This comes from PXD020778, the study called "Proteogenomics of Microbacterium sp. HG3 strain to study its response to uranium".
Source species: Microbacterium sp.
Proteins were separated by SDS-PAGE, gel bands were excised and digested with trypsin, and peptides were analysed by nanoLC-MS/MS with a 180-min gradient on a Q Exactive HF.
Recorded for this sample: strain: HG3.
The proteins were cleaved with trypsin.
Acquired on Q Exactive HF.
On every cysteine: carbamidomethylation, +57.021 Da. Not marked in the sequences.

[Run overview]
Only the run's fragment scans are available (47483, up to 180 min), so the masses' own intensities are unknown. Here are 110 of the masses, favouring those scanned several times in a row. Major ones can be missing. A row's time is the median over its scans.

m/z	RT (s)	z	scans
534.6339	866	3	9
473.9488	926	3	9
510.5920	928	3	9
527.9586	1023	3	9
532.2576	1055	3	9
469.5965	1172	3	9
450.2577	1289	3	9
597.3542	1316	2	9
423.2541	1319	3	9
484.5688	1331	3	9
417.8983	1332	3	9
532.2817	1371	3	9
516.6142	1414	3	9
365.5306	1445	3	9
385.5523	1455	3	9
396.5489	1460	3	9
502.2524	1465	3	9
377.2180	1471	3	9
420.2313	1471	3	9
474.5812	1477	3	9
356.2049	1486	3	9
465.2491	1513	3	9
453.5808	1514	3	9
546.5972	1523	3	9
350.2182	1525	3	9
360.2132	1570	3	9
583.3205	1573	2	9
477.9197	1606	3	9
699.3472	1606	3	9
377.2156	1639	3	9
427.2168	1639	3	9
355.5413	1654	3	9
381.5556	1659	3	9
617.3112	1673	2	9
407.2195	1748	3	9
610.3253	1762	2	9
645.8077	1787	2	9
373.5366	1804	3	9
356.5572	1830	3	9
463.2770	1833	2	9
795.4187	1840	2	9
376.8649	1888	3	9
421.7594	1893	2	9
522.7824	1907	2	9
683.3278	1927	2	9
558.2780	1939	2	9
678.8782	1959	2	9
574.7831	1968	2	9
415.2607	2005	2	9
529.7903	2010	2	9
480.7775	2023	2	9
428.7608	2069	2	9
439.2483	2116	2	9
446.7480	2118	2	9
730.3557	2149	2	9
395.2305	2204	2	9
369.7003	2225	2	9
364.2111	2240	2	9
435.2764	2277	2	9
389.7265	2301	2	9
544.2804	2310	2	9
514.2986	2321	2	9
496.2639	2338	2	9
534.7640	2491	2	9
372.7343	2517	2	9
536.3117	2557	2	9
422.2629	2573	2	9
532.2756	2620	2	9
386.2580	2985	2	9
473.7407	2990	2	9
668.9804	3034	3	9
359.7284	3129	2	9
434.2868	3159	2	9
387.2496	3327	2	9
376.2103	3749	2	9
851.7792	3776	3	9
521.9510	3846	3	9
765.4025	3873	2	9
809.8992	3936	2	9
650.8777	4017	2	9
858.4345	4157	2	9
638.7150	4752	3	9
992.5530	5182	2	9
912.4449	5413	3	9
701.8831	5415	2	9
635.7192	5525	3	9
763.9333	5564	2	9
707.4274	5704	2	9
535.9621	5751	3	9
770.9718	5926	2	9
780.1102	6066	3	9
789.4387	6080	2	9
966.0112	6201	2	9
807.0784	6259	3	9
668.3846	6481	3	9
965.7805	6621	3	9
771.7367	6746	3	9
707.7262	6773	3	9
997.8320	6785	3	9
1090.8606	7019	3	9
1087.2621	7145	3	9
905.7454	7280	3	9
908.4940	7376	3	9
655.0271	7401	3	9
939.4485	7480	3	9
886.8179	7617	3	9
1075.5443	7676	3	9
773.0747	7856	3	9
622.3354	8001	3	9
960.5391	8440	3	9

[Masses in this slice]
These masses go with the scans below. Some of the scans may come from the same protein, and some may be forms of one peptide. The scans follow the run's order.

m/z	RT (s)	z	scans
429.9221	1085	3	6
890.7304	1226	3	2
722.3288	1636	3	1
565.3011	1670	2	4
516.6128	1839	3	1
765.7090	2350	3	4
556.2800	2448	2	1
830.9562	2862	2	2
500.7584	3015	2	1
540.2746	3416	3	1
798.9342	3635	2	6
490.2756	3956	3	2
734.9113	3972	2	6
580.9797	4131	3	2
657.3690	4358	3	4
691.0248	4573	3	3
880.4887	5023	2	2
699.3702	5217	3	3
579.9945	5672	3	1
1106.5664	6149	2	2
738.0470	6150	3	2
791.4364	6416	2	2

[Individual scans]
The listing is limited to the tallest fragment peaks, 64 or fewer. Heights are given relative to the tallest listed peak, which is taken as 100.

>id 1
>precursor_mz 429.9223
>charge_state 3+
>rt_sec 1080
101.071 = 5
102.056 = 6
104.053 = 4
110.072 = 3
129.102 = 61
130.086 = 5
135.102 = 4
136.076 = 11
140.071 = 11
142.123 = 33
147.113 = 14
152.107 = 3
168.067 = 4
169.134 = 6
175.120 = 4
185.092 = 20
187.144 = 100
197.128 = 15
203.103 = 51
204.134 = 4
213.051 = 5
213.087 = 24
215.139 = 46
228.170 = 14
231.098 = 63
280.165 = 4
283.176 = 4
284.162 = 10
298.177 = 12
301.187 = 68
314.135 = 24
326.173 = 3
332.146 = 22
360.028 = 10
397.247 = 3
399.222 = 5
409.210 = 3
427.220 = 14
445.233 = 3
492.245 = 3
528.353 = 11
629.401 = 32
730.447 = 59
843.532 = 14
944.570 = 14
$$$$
Match: ITETITTVKPGK
ID confidence: very strong, 99%
Explained peaks:
| m/z | ion |
|---|---|
| 102.056 | imm E |
| 129.102 | y1-H2O |
| 130.086 | y1-NH3 |
| 147.113 | y1 |
| 185.092 | TT-H2O internal |
| 187.144 | a2 |
| 197.128 | b2-H2O |
| 203.103 | TT internal |
| 204.134 | y2 |
| 213.087 | TE-H2O internal |
| 215.139 | b2 |
| 228.170 | VK internal |
| 231.098 | TE internal |
| 283.176 | y3-H2O |
| 284.162 | y3-NH3 |
| 301.187 | y3 |
| 314.135 | TET-H2O internal |
| 326.173 | b3-H2O |
| 332.146 | TET internal |
| 427.220 | b4-H2O |
| 445.233 | b4 |
| 528.353 | y5 |
| 629.401 | y6 |
| 730.447 | y7 |
| 843.532 | y8 |
| 944.570 | y9 |

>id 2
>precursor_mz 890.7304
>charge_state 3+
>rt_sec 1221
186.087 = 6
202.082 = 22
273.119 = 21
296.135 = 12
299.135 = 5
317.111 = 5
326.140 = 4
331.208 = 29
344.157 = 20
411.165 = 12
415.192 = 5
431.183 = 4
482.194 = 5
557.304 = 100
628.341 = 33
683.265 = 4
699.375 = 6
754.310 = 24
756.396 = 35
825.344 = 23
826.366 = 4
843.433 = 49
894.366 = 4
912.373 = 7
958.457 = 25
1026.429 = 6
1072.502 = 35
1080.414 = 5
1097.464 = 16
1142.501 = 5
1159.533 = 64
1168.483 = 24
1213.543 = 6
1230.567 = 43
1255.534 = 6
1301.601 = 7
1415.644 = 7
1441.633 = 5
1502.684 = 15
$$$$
Match: TGHDASNAASNAASNAASNDSGAAPEGVR
ID confidence: very strong, 99%
Explained peaks:
| m/z | ion |
|---|---|
| 186.087 | NA internal |
| 202.082 | SN internal |
| 273.119 | ASN internal |
| 296.135 | b3 |
| 317.111 | SND internal |
| 331.208 | y3 |
| 344.157 | ASNA internal |
| 411.165 | b4 |
| 482.194 | b5 |
| 557.304 | y5 |
| 628.341 | y6 |
| 683.265 | b7 |
| 699.375 | y7 |
| 754.310 | b8 |
| 756.396 | y8 |
| 825.344 | b9 |
| 843.433 | y9 |
| 894.366 | b10-H2O |
| 912.373 | b10 |
| 958.457 | y10 |
| 1026.429 | b11 |
| 1072.502 | y11 |
| 1080.414 | b12-NH3 |
| 1097.464 | b12 |
| 1142.501 | y12-NH3 |
| 1159.533 | y12 |
| 1168.483 | b13 |
| 1213.543 | y13-NH3 |
| 1230.567 | y13 |
| 1255.534 | b14 |
| 1301.601 | y14 |
| 1415.644 | y15 |
| 1502.684 | y16 |

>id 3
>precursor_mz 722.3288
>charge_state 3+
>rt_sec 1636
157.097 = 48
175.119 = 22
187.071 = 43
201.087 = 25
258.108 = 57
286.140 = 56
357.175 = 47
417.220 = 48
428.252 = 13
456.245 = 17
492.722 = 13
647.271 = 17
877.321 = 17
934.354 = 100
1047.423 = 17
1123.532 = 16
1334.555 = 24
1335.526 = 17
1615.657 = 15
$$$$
Match: none found

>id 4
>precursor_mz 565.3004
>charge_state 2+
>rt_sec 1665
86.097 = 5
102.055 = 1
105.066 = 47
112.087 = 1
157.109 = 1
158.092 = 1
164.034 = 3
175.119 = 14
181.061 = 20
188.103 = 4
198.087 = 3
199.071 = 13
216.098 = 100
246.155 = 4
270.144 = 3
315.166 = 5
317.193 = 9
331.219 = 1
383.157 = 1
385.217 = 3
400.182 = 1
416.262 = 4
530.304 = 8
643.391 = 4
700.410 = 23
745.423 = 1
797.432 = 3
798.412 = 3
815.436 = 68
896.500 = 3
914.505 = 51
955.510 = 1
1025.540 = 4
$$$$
Match: TNVCARVPGR
ID confidence: strong, 90%
From: a variant or close relative of M20/M25/M40 family metallo-hydrolase (NMQ05_09200, A0ACD4BAY0, Microbacterium maritypicum)
Explained peaks:
| m/z | ion |
|---|---|
| 112.087 | imm R-NH3 |
| 157.109 | y1-H2O |
| 158.092 | y1-NH3 |
| 175.119 | y1 |
| 188.103 | a2 |
| 198.087 | b2-H2O |
| 199.071 | b2-NH3 |
| 216.098 | b2 |
| 315.166 | b3 |
| 815.436 | y7 |
| 914.505 | y8 |

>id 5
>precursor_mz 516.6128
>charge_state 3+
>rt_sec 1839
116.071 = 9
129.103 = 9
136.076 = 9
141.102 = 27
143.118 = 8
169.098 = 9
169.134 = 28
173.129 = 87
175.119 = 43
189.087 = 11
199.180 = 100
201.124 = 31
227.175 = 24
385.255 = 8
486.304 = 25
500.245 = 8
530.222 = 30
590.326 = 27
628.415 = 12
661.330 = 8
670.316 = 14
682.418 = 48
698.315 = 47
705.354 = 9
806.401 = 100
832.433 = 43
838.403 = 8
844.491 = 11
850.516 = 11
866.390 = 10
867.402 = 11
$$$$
Match: DREEPAPAPVTPLR
ID confidence: strong, 90%
From: Cell division protein SepF (sepF, A0ACD4BAF6, Microbacterium maritypicum)
Explained peaks:
| m/z | ion |
|---|---|
| 175.119 | y1 |
| 385.255 | y3 |
| 486.304 | y4 |
| 530.222 | b4 |
| 670.316 | a6 |
| 682.418 | y6 |
| 698.315 | b6 |
| 838.403 | a8 |
| 850.516 | y8 |
| 866.390 | b8 |

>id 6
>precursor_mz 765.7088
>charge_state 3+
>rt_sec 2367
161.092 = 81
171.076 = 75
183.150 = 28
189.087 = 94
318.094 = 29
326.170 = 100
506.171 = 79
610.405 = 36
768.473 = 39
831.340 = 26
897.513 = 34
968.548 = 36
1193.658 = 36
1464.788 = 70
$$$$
Match: TSSDDPIDPSSGPAAESAPRPLK
ID confidence: strong, 90%
Explained peaks:
| m/z | ion |
|---|---|
| 161.092 | a2 |
| 171.076 | b2-H2O |
| 189.087 | b2 |
| 318.094 | SDD internal |
| 326.170 | DPI internal |
| 506.171 | b5 |
| 610.405 | y5 |
| 768.473 | y7 |
| 831.340 | b8 |
| 897.513 | y8 |
| 968.548 | y9 |
| 1193.658 | y12 |
| 1464.788 | y15 |

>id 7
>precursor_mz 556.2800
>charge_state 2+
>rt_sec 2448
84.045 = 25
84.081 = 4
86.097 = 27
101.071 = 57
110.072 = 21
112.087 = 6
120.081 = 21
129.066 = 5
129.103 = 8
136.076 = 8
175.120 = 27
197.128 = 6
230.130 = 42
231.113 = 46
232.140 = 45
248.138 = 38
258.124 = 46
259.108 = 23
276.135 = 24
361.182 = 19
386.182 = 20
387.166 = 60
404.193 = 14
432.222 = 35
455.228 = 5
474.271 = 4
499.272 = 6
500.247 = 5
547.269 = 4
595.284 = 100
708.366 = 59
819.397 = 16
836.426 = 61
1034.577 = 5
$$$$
Match: QFQIYAEGR
ID confidence: very strong, 99%
Explained peaks:
| m/z | ion |
|---|---|
| 84.045 | imm E-H2O |
| 86.097 | imm L/I |
| 101.071 | a1 |
| 112.087 | imm R-NH3 |
| 120.081 | imm F |
| 136.076 | imm Y |
| 175.120 | y1 |
| 232.140 | y2 |
| 248.138 | a2 |
| 258.124 | b2-H2O |
| 259.108 | b2-NH3 |
| 276.135 | b2 |
| 361.182 | y3 |
| 386.182 | b3-H2O |
| 387.166 | b3-NH3 |
| 404.193 | b3 |
| 432.222 | y4 |
| 499.272 | b4-H2O |
| 500.247 | b4-NH3 |
| 547.269 | precursor-H2O(2+) |
| 595.284 | y5 |
| 708.366 | y6 |
| 819.397 | y7-NH3 |
| 836.426 | y7 |

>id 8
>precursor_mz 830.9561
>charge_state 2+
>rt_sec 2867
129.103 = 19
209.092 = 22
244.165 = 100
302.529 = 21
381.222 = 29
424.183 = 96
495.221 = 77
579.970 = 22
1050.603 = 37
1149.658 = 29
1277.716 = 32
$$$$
Match: QPSAGAVNEILTVHPK
ID confidence: strong, 90%
From: Cell division protein SepF (sepF, A0ACD4BAF6, Microbacterium maritypicum)
Explained peaks:
| m/z | ion |
|---|---|
| 129.103 | y1-H2O |
| 209.092 | b2-NH3 |
| 244.165 | y2 |
| 381.222 | y3 |
| 424.183 | b5-NH3 |
| 495.221 | b6-NH3 |
| 1050.603 | y9 |
| 1149.658 | y10 |
| 1277.716 | y12 |

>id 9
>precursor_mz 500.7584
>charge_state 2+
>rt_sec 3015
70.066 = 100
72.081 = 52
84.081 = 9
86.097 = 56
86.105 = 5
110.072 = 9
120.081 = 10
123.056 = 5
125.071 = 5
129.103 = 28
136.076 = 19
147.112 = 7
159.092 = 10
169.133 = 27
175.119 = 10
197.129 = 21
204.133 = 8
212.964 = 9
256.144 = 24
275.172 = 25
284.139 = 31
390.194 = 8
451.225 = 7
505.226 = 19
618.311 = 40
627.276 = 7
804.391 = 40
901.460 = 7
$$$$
Match: VPWIDDAGK
ID confidence: very strong, 99%
Explained peaks:
| m/z | ion |
|---|---|
| 70.066 | imm P |
| 72.081 | imm V |
| 84.081 | imm K-NH3 |
| 86.097 | imm L/I |
| 129.103 | y1-H2O |
| 147.112 | y1 |
| 159.092 | imm W |
| 169.133 | a2 |
| 197.129 | b2 |
| 204.133 | y2 |
| 256.144 | PW-CO internal |
| 275.172 | y3 |
| 284.139 | PW internal |
| 451.225 | y8(2+) |
| 505.226 | y5 |
| 618.311 | y6 |
| 627.276 | PWIDD internal |
| 804.391 | y7 |

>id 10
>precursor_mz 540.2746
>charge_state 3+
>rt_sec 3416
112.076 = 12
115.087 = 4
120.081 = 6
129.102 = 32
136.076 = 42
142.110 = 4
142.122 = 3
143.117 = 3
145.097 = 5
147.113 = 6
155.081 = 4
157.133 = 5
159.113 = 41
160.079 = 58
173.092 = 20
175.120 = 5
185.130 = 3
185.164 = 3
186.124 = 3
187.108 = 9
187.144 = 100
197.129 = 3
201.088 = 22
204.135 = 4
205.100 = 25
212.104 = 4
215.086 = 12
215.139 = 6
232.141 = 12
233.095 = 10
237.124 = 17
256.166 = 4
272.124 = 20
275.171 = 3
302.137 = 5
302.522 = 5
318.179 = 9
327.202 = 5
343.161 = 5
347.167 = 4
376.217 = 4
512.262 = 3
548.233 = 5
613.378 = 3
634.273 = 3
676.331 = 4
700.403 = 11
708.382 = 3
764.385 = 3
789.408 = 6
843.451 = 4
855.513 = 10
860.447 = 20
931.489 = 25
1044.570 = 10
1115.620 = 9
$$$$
Match: MTAEAALAALKDDGNK
ID confidence: very strong, 98%
Explained peaks:
| m/z | ion |
|---|---|
| 129.102 | y1-H2O |
| 147.113 | y1 |
| 205.100 | a2 |
| 215.086 | b2-H2O |
| 233.095 | b2 |
| 256.166 | AAL internal |
| 272.124 | AEA internal |
| 302.137 | TAE internal |
| 318.179 | y3 |
| 327.202 | AALA internal |
| 343.161 | AEAA internal |
| 548.233 | y5 |
| 676.331 | y6 |
| 789.408 | y7 |
| 860.447 | y8 |
| 931.489 | y9 |
| 1044.570 | y10 |
| 1115.620 | y11 |

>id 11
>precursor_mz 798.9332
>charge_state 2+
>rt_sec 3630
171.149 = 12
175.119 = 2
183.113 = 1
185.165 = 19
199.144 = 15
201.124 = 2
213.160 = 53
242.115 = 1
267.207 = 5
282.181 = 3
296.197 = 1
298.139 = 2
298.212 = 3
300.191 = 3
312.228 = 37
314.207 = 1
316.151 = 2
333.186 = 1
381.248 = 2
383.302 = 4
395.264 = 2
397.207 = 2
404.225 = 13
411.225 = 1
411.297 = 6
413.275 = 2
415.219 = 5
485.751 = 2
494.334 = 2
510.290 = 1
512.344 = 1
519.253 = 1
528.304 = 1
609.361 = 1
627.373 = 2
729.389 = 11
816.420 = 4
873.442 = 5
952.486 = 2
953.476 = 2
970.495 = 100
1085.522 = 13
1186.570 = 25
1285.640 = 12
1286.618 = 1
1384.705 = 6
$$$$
Match: IVVVTDPGSPLDASAR
ID confidence: very strong, 99%
Explained peaks:
| m/z | ion |
|---|---|
| 171.149 | VV-CO internal |
| 175.119 | y1 |
| 183.113 | VT-H2O internal |
| 185.165 | a2 |
| 199.144 | VV internal |
| 201.124 | VT internal |
| 213.160 | b2 |
| 242.115 | PGS internal |
| 282.181 | VVT-H2O internal |
| 298.139 | VTD-H2O internal |
| 298.212 | VVV internal |
| 300.191 | VVT internal |
| 312.228 | b3 |
| 316.151 | VTD internal |
| 333.186 | y3 |
| 383.302 | a4 |
| 397.207 | PLDA internal |
| 404.225 | y4 |
| 411.297 | b4 |
| 415.219 | VVTD internal |
| 485.751 | y10(2+) |
| 494.334 | b5-H2O |
| 512.344 | b5 |
| 519.253 | y5 |
| 609.361 | b6-H2O |
| 627.373 | b6 |
| 729.389 | y7 |
| 816.420 | y8 |
| 873.442 | y9 |
| 952.486 | y10-H2O |
| 953.476 | y10-NH3 |
| 970.495 | y10 |
| 1085.522 | y11 |
| 1186.570 | y12 |
| 1285.640 | y13 |
| 1384.705 | y14 |

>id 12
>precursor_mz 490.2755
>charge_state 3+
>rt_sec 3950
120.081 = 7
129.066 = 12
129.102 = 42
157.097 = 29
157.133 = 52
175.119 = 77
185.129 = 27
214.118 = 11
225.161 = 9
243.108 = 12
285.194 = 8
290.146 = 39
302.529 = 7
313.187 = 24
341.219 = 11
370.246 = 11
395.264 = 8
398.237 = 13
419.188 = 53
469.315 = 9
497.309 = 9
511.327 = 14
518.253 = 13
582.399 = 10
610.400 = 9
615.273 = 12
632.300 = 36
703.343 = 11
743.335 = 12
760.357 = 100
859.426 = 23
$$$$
Match: LAIGVGVVGANVEDR
ID confidence: very strong, 99%
Explained peaks:
| m/z | ion |
|---|---|
| 129.066 | GA internal |
| 129.102 | GV-CO internal |
| 157.097 | GV internal |
| 157.133 | a2 |
| 175.119 | y1 |
| 185.129 | b2 |
| 214.118 | NV internal |
| 243.108 | GAN internal |
| 290.146 | y2 |
| 313.187 | GVGV internal |
| 341.219 | AIGV internal |
| 419.188 | y3 |
| 511.327 | b6 |
| 518.253 | y4 |
| 582.399 | a7 |
| 610.400 | b7 |
| 615.273 | y5-NH3 |
| 632.300 | y5 |
| 703.343 | y6 |
| 743.335 | y7-NH3 |
| 760.357 | y7 |
| 859.426 | y8 |

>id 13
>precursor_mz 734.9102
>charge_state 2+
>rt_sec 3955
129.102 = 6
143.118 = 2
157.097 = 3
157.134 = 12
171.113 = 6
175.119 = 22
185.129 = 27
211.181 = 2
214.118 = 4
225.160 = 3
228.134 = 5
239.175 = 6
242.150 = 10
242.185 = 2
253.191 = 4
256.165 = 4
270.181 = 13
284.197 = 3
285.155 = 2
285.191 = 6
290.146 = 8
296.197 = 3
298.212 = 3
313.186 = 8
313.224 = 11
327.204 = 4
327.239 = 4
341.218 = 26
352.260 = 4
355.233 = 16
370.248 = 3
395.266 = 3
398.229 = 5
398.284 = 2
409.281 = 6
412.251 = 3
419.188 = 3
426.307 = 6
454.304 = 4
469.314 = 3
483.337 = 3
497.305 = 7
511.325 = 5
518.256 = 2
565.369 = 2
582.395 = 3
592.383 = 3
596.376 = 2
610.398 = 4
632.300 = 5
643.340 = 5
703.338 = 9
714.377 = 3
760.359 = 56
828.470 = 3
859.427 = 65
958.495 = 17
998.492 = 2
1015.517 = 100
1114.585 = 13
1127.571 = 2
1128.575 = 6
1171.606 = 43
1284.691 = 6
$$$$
The same neutral mass as scan 12, in a different charge state and at about the same time. The peaks in common include scan 12's y1, y2, y3, y4, y5, y6, y7 and y8.
Match: LAIGVGVVGANVEDR
ID confidence: very strong, 99%
Explained peaks:
| m/z | ion |
|---|---|
| 129.102 | GV-CO internal |
| 157.097 | GV internal |
| 157.134 | a2 |
| 175.119 | y1 |
| 185.129 | b2 |
| 214.118 | NV internal |
| 242.150 | AIG internal |
| 256.165 | VGV internal |
| 270.181 | IGV internal |
| 285.155 | ANV internal |
| 290.146 | y2 |
| 298.212 | b3 |
| 313.186 | GVGV internal |
| 327.204 | IGVG internal |
| 327.239 | a4 |
| 355.233 | b4 |
| 419.188 | y3 |
| 426.307 | a5 |
| 454.304 | b5 |
| 511.325 | b6 |
| 518.256 | y4 |
| 582.395 | a7 |
| 592.383 | b7-H2O |
| 610.398 | b7 |
| 632.300 | y5 |
| 703.338 | y6 |
| 760.359 | y7 |
| 859.427 | y8 |
| 958.495 | y9 |
| 998.492 | y10-NH3 |
| 1015.517 | y10 |
| 1114.585 | y11 |
| 1171.606 | y12 |
| 1284.691 | y13 |
Another precursor seems to contribute: LGGIGDQLAPEIER [z=2] - b2 171.113, b3 228.134, b4 341.218, y5 643.340, y6 714.377, y10 1127.571

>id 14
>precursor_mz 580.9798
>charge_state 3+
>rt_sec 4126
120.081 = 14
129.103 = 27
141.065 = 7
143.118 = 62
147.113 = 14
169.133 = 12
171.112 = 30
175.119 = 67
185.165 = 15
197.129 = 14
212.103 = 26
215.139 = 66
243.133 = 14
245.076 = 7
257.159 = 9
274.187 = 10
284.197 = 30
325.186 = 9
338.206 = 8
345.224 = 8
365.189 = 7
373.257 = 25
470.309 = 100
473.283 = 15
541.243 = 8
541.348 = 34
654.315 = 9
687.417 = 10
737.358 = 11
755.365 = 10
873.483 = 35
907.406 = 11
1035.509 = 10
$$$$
Match: DRPDGLTLGETIQGLR
ID confidence: very strong, 99%
Explained peaks:
| m/z | ion |
|---|---|
| 175.119 | y1 |
| 345.224 | y3 |
| 473.283 | y4 |
| 541.243 | b5 |
| 654.315 | b6 |
| 687.417 | y6 |
| 737.358 | b7-H2O |
| 755.365 | b7 |
| 873.483 | y8 |

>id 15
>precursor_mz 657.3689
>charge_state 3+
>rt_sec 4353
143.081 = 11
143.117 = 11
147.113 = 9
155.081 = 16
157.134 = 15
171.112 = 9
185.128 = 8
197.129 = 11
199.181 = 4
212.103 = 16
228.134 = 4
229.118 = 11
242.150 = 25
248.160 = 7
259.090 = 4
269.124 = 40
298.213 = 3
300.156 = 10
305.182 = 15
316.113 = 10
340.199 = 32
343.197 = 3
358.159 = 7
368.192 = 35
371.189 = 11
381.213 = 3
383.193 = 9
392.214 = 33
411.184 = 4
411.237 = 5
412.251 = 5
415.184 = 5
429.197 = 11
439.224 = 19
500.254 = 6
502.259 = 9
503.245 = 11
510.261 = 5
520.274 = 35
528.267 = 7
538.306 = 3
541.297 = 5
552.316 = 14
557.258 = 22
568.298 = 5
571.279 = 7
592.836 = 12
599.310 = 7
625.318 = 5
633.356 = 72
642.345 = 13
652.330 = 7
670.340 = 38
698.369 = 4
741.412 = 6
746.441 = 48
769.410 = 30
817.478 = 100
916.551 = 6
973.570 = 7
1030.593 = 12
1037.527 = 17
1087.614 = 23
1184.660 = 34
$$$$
Match: ADLVEAVIALASIALEQSR at M+1
ID confidence: very weak, 25%
Explained peaks:
| m/z | ion |
|---|---|
| 300.156 | b3 |
| 381.213 | b4-H2O |
| 510.261 | b5-H2O |
| 528.267 | b5 |
| 599.310 | b6 |
| 633.356 | y18(3+) |
| 698.369 | b7 |
| 1087.614 | y10 |

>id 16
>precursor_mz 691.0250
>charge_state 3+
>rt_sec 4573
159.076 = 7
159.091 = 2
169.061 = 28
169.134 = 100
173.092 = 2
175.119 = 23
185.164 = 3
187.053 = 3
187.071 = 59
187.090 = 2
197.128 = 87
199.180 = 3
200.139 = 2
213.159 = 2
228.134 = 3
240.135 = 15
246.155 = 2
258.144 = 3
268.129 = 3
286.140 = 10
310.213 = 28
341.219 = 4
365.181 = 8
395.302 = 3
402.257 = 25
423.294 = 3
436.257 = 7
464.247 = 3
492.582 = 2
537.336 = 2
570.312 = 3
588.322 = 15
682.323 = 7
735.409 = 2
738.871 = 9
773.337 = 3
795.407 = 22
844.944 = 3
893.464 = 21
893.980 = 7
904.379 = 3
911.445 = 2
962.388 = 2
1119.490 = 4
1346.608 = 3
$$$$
Match: EGVPVIINLSQMSDADARR
ID confidence: very strong, 99%
From: Cell division protein SepF (sepF, A0ACD4BAF6, Microbacterium maritypicum)
Explained peaks:
| m/z | ion |
|---|---|
| 159.076 | a2 |
| 169.061 | b2-H2O |
| 169.134 | VP-CO internal |
| 175.119 | y1 |
| 185.164 | VI-CO internal |
| 187.071 | b2 |
| 197.128 | VP internal |
| 200.139 | IN-CO internal |
| 213.159 | VI internal |
| 228.134 | IN internal |
| 258.144 | a3 |
| 268.129 | b3-H2O |
| 286.140 | b3 |
| 310.213 | PVI internal |
| 341.219 | IIN internal |
| 365.181 | b4-H2O |
| 402.257 | y3 |
| 423.294 | PVII internal |
| 464.247 | b5-H2O |
| 537.336 | PVIIN internal |
| 570.312 | y5-H2O |
| 588.322 | y5 |
| 682.323 | y12(2+) |
| 738.871 | y13(2+) |
| 795.407 | y14(2+) |
| 844.944 | y15(2+) |
| 893.464 | y16(2+) |
| 1119.490 | y10-NH3 |
| 1346.608 | y12-NH3 |

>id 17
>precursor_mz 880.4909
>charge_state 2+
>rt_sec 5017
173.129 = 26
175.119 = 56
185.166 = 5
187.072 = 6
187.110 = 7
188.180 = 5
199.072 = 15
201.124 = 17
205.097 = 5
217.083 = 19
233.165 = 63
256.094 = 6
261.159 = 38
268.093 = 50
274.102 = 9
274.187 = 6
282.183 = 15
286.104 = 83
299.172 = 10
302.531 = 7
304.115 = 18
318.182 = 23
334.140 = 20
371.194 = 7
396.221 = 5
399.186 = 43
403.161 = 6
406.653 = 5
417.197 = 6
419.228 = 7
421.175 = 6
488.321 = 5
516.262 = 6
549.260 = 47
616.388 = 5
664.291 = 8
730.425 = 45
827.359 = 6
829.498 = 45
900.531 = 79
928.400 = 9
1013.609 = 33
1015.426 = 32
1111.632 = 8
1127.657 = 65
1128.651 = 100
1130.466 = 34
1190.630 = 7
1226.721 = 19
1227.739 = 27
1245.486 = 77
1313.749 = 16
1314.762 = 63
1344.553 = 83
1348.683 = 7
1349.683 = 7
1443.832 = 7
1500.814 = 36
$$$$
Match: LFGESVNLAVNQTLVR
ID confidence: very strong, 99%
From: Protein-export membrane protein SecF (secF, A0AAD3ZZW4, Microbacterium maritypicum)
Explained peaks:
| m/z | ion |
|---|---|
| 175.119 | y1 |
| 233.165 | a2 |
| 256.094 | GES-H2O internal |
| 261.159 | b2 |
| 274.102 | GES internal |
| 274.187 | y2 |
| 299.172 | NLA internal |
| 318.182 | b3 |
| 334.140 | FGE internal |
| 421.175 | FGES internal |
| 488.321 | y4 |
| 616.388 | y5 |
| 730.425 | y6 |
| 829.498 | y7 |
| 900.531 | y8 |
| 1013.609 | y9 |
| 1127.657 | y10 |
| 1226.721 | y11 |
| 1313.749 | y12 |
Another precursor seems to contribute: DTSIVDDSTYDGWMR [z=2] - b2 217.083, b3 304.115, b4 417.197, y4 549.260, y5 664.291, y7 928.400, y8 1015.426, y9 1130.466, y10 1245.486, y11 1344.553

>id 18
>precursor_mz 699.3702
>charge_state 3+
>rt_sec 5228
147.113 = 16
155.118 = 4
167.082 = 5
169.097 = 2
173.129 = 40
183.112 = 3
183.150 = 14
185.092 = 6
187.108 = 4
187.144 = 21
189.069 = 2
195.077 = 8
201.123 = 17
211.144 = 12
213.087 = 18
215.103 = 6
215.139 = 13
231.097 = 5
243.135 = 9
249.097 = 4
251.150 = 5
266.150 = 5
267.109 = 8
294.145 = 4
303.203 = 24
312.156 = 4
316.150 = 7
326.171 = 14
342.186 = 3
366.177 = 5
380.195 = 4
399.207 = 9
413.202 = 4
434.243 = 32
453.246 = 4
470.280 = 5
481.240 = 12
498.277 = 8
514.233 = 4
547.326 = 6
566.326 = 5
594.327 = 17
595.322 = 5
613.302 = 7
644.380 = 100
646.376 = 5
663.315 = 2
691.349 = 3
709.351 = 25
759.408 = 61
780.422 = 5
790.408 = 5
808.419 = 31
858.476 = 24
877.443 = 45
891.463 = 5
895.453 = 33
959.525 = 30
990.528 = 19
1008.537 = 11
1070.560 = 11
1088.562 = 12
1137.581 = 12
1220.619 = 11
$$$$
Match: TLEHLDVSLETVDPIMGVK
ID confidence: very strong, 99%
Explained peaks:
| m/z | ion |
|---|---|
| 147.113 | y1 |
| 169.097 | VS-H2O internal |
| 173.129 | SL-CO internal |
| 183.112 | SL-H2O internal |
| 183.150 | PI-CO internal |
| 185.092 | DP-CO internal |
| 187.108 | VS internal |
| 187.144 | a2 |
| 189.069 | MG internal |
| 201.123 | SL internal |
| 211.144 | PI internal |
| 213.087 | DP internal |
| 215.103 | DV internal |
| 215.139 | b2 |
| 231.097 | ET internal |
| 243.135 | LE internal |
| 249.097 | EH-H2O internal |
| 251.150 | HL internal |
| 267.109 | EH internal |
| 303.203 | y3 |
| 312.156 | VDP internal |
| 316.150 | TVD internal |
| 326.171 | b3-H2O |
| 342.186 | PIM internal |
| 366.177 | HLD internal |
| 380.195 | LEH internal |
| 399.207 | PIMG internal |
| 413.202 | TVDP internal |
| 434.243 | y4 |
| 453.246 | a4 |
| 481.240 | b4 |
| 498.277 | PIMGV internal |
| 547.326 | y5 |
| 566.326 | a5 |
| 594.327 | b5 |
| 644.380 | y6 |
| 709.351 | b6 |
| 759.408 | y7 |
| 780.422 | a7 |
| 790.408 | b7-H2O |
| 808.419 | b7 |
| 858.476 | y8 |
| 877.443 | b8-H2O |
| 895.453 | b8 |
| 959.525 | y9 |
| 990.528 | b9-H2O |
| 1008.537 | b9 |
| 1070.560 | y10-H2O |
| 1088.562 | y10 |
| 1137.581 | b10 |
| 1220.619 | b11-H2O |

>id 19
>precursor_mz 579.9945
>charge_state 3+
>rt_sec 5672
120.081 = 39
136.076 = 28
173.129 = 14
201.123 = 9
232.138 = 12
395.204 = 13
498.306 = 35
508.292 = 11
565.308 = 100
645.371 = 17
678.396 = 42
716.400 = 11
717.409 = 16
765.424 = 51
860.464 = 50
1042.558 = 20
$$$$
Match: RLIDFASGLSLGLYGR
ID confidence: very strong, 99%
From: Cell division protein SepF (sepF, A0ACD4BAF6, Microbacterium maritypicum)
Explained peaks:
| m/z | ion |
|---|---|
| 120.081 | imm F |
| 136.076 | imm Y |
| 173.129 | LS-CO internal |
| 201.123 | LS internal |
| 232.138 | y2 |
| 395.204 | y3 |
| 498.306 | b4 |
| 508.292 | y4 |
| 565.308 | y5 |
| 645.371 | b5 |
| 678.396 | y6 |
| 716.400 | b6 |
| 765.424 | y7 |
| 860.464 | b8 |
| 1042.558 | b10-H2O |

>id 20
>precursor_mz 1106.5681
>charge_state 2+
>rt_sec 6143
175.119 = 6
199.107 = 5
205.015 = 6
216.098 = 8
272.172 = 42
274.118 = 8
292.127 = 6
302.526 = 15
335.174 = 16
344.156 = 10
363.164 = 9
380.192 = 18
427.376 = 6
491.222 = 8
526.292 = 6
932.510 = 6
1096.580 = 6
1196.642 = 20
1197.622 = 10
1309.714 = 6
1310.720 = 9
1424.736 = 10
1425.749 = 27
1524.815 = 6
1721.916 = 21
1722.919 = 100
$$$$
Match: FSGAQPTVDLTYSDVFLVPR
ID confidence: strong, 90%
Explained peaks:
| m/z | ion |
|---|---|
| 175.119 | y1 |
| 216.098 | SGA internal |
| 272.172 | y2 |
| 274.118 | b3-H2O |
| 292.127 | b3 |
| 344.156 | SGAQ internal |
| 363.164 | b4 |
| 491.222 | b5 |
| 932.510 | y8 |
| 1196.642 | y10 |
| 1309.714 | y11 |
| 1310.720 | y11 iso1 |
| 1424.736 | y12 |
| 1721.916 | y15 |

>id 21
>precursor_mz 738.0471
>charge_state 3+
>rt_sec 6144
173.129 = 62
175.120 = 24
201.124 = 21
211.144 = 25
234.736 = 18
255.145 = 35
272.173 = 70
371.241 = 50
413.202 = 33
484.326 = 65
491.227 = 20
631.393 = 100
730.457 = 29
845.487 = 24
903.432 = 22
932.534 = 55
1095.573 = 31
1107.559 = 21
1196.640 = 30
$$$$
The same neutral mass as scan 20, at another charge and at about the same time. The peaks in common include scan 20's b5, y1, y2 and y10.
Match: FSGAQPTVDLTYSDVFLVPR
ID confidence: very strong, 99%
Explained peaks:
| m/z | ion |
|---|---|
| 173.129 | TV-CO internal |
| 175.120 | y1 |
| 201.124 | TV internal |
| 255.145 | y2-NH3 |
| 272.173 | y2 |
| 371.241 | y3 |
| 413.202 | PTVD internal |
| 484.326 | y4 |
| 491.227 | b5 |
| 631.393 | y5 |
| 730.457 | y6 |
| 845.487 | y7 |
| 903.432 | b9 |
| 932.534 | y8 |
| 1095.573 | y9 |
| 1196.640 | y10 |

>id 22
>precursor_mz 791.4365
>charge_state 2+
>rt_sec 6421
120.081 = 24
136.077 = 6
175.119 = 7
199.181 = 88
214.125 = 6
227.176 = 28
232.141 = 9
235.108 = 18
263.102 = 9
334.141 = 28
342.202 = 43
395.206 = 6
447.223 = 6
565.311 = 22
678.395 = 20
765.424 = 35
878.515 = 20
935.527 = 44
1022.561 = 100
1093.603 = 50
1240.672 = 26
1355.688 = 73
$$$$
Compared with scan 19, the neutral mass is about 156.10 Da lighter. Shared peaks include scan 19's y2, y3, y5, y6 and y7. Moved by the same mass: that scan's b4 to 342.202 (b3 here).
Match: LIDFASGLSLGLYGR
ID confidence: very strong, 99%
From: Cell division protein SepF (sepF, A0ACD4BAF6, Microbacterium maritypicum)
Explained peaks:
| m/z | ion |
|---|---|
| 120.081 | imm F |
| 136.077 | imm Y |
| 175.119 | y1 |
| 199.181 | a2 |
| 227.176 | b2 |
| 232.141 | y2 |
| 235.108 | DF-CO internal |
| 263.102 | DF internal |
| 334.141 | DFA internal |
| 342.202 | b3 |
| 395.206 | y3 |
| 447.223 | IDFA internal |
| 565.311 | y5 |
| 678.395 | y6 |
| 765.424 | y7 |
| 878.515 | y8 |
| 935.527 | y9 |
| 1022.561 | y10 |
| 1093.603 | y11 |
| 1240.672 | y12 |
| 1355.688 | y13 |

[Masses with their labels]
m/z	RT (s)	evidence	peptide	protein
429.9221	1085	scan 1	ITETITTVKPGK	-
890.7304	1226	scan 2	TGHDASNAASNAASNAASNDSGAAPEGVR	-
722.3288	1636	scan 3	unassigned	-
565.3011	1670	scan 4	TNVCARVPGR	a variant or close relative of M20/M25/M40 family metallo-hydrolase (A0ACD4BAY0)
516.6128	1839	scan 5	DREEPAPAPVTPLR	sepF
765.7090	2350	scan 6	TSSDDPIDPSSGPAAESAPRPLK	-
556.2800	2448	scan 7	QFQIYAEGR	-
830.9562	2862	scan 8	QPSAGAVNEILTVHPK	sepF
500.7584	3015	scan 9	VPWIDDAGK	-
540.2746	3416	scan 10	MTAEAALAALKDDGNK	-
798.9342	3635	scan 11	IVVVTDPGSPLDASAR	-
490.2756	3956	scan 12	LAIGVGVVGANVEDR	-
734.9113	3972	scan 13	LAIGVGVVGANVEDR	-
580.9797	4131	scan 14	DRPDGLTLGETIQGLR	-
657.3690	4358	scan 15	ADLVEAVIALASIALEQSR at M+1 (only a guess)	-
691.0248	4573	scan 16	EGVPVIINLSQMSDADARR	sepF
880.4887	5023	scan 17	LFGESVNLAVNQTLVR	secF
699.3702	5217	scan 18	TLEHLDVSLETVDPIMGVK	-
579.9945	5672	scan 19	RLIDFASGLSLGLYGR	sepF
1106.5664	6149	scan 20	FSGAQPTVDLTYSDVFLVPR	-
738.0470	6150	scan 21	FSGAQPTVDLTYSDVFLVPR	-
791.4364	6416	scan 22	LIDFASGLSLGLYGR	sepF

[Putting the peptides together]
- Scans 5, 8, 16, 19 and 22: 5 peptides of Cell division protein SepF (sepF, A0ACD4BAF6, Microbacterium maritypicum). These scans cover residues 38-51, 58-73 and 87-120 of its 157 residues.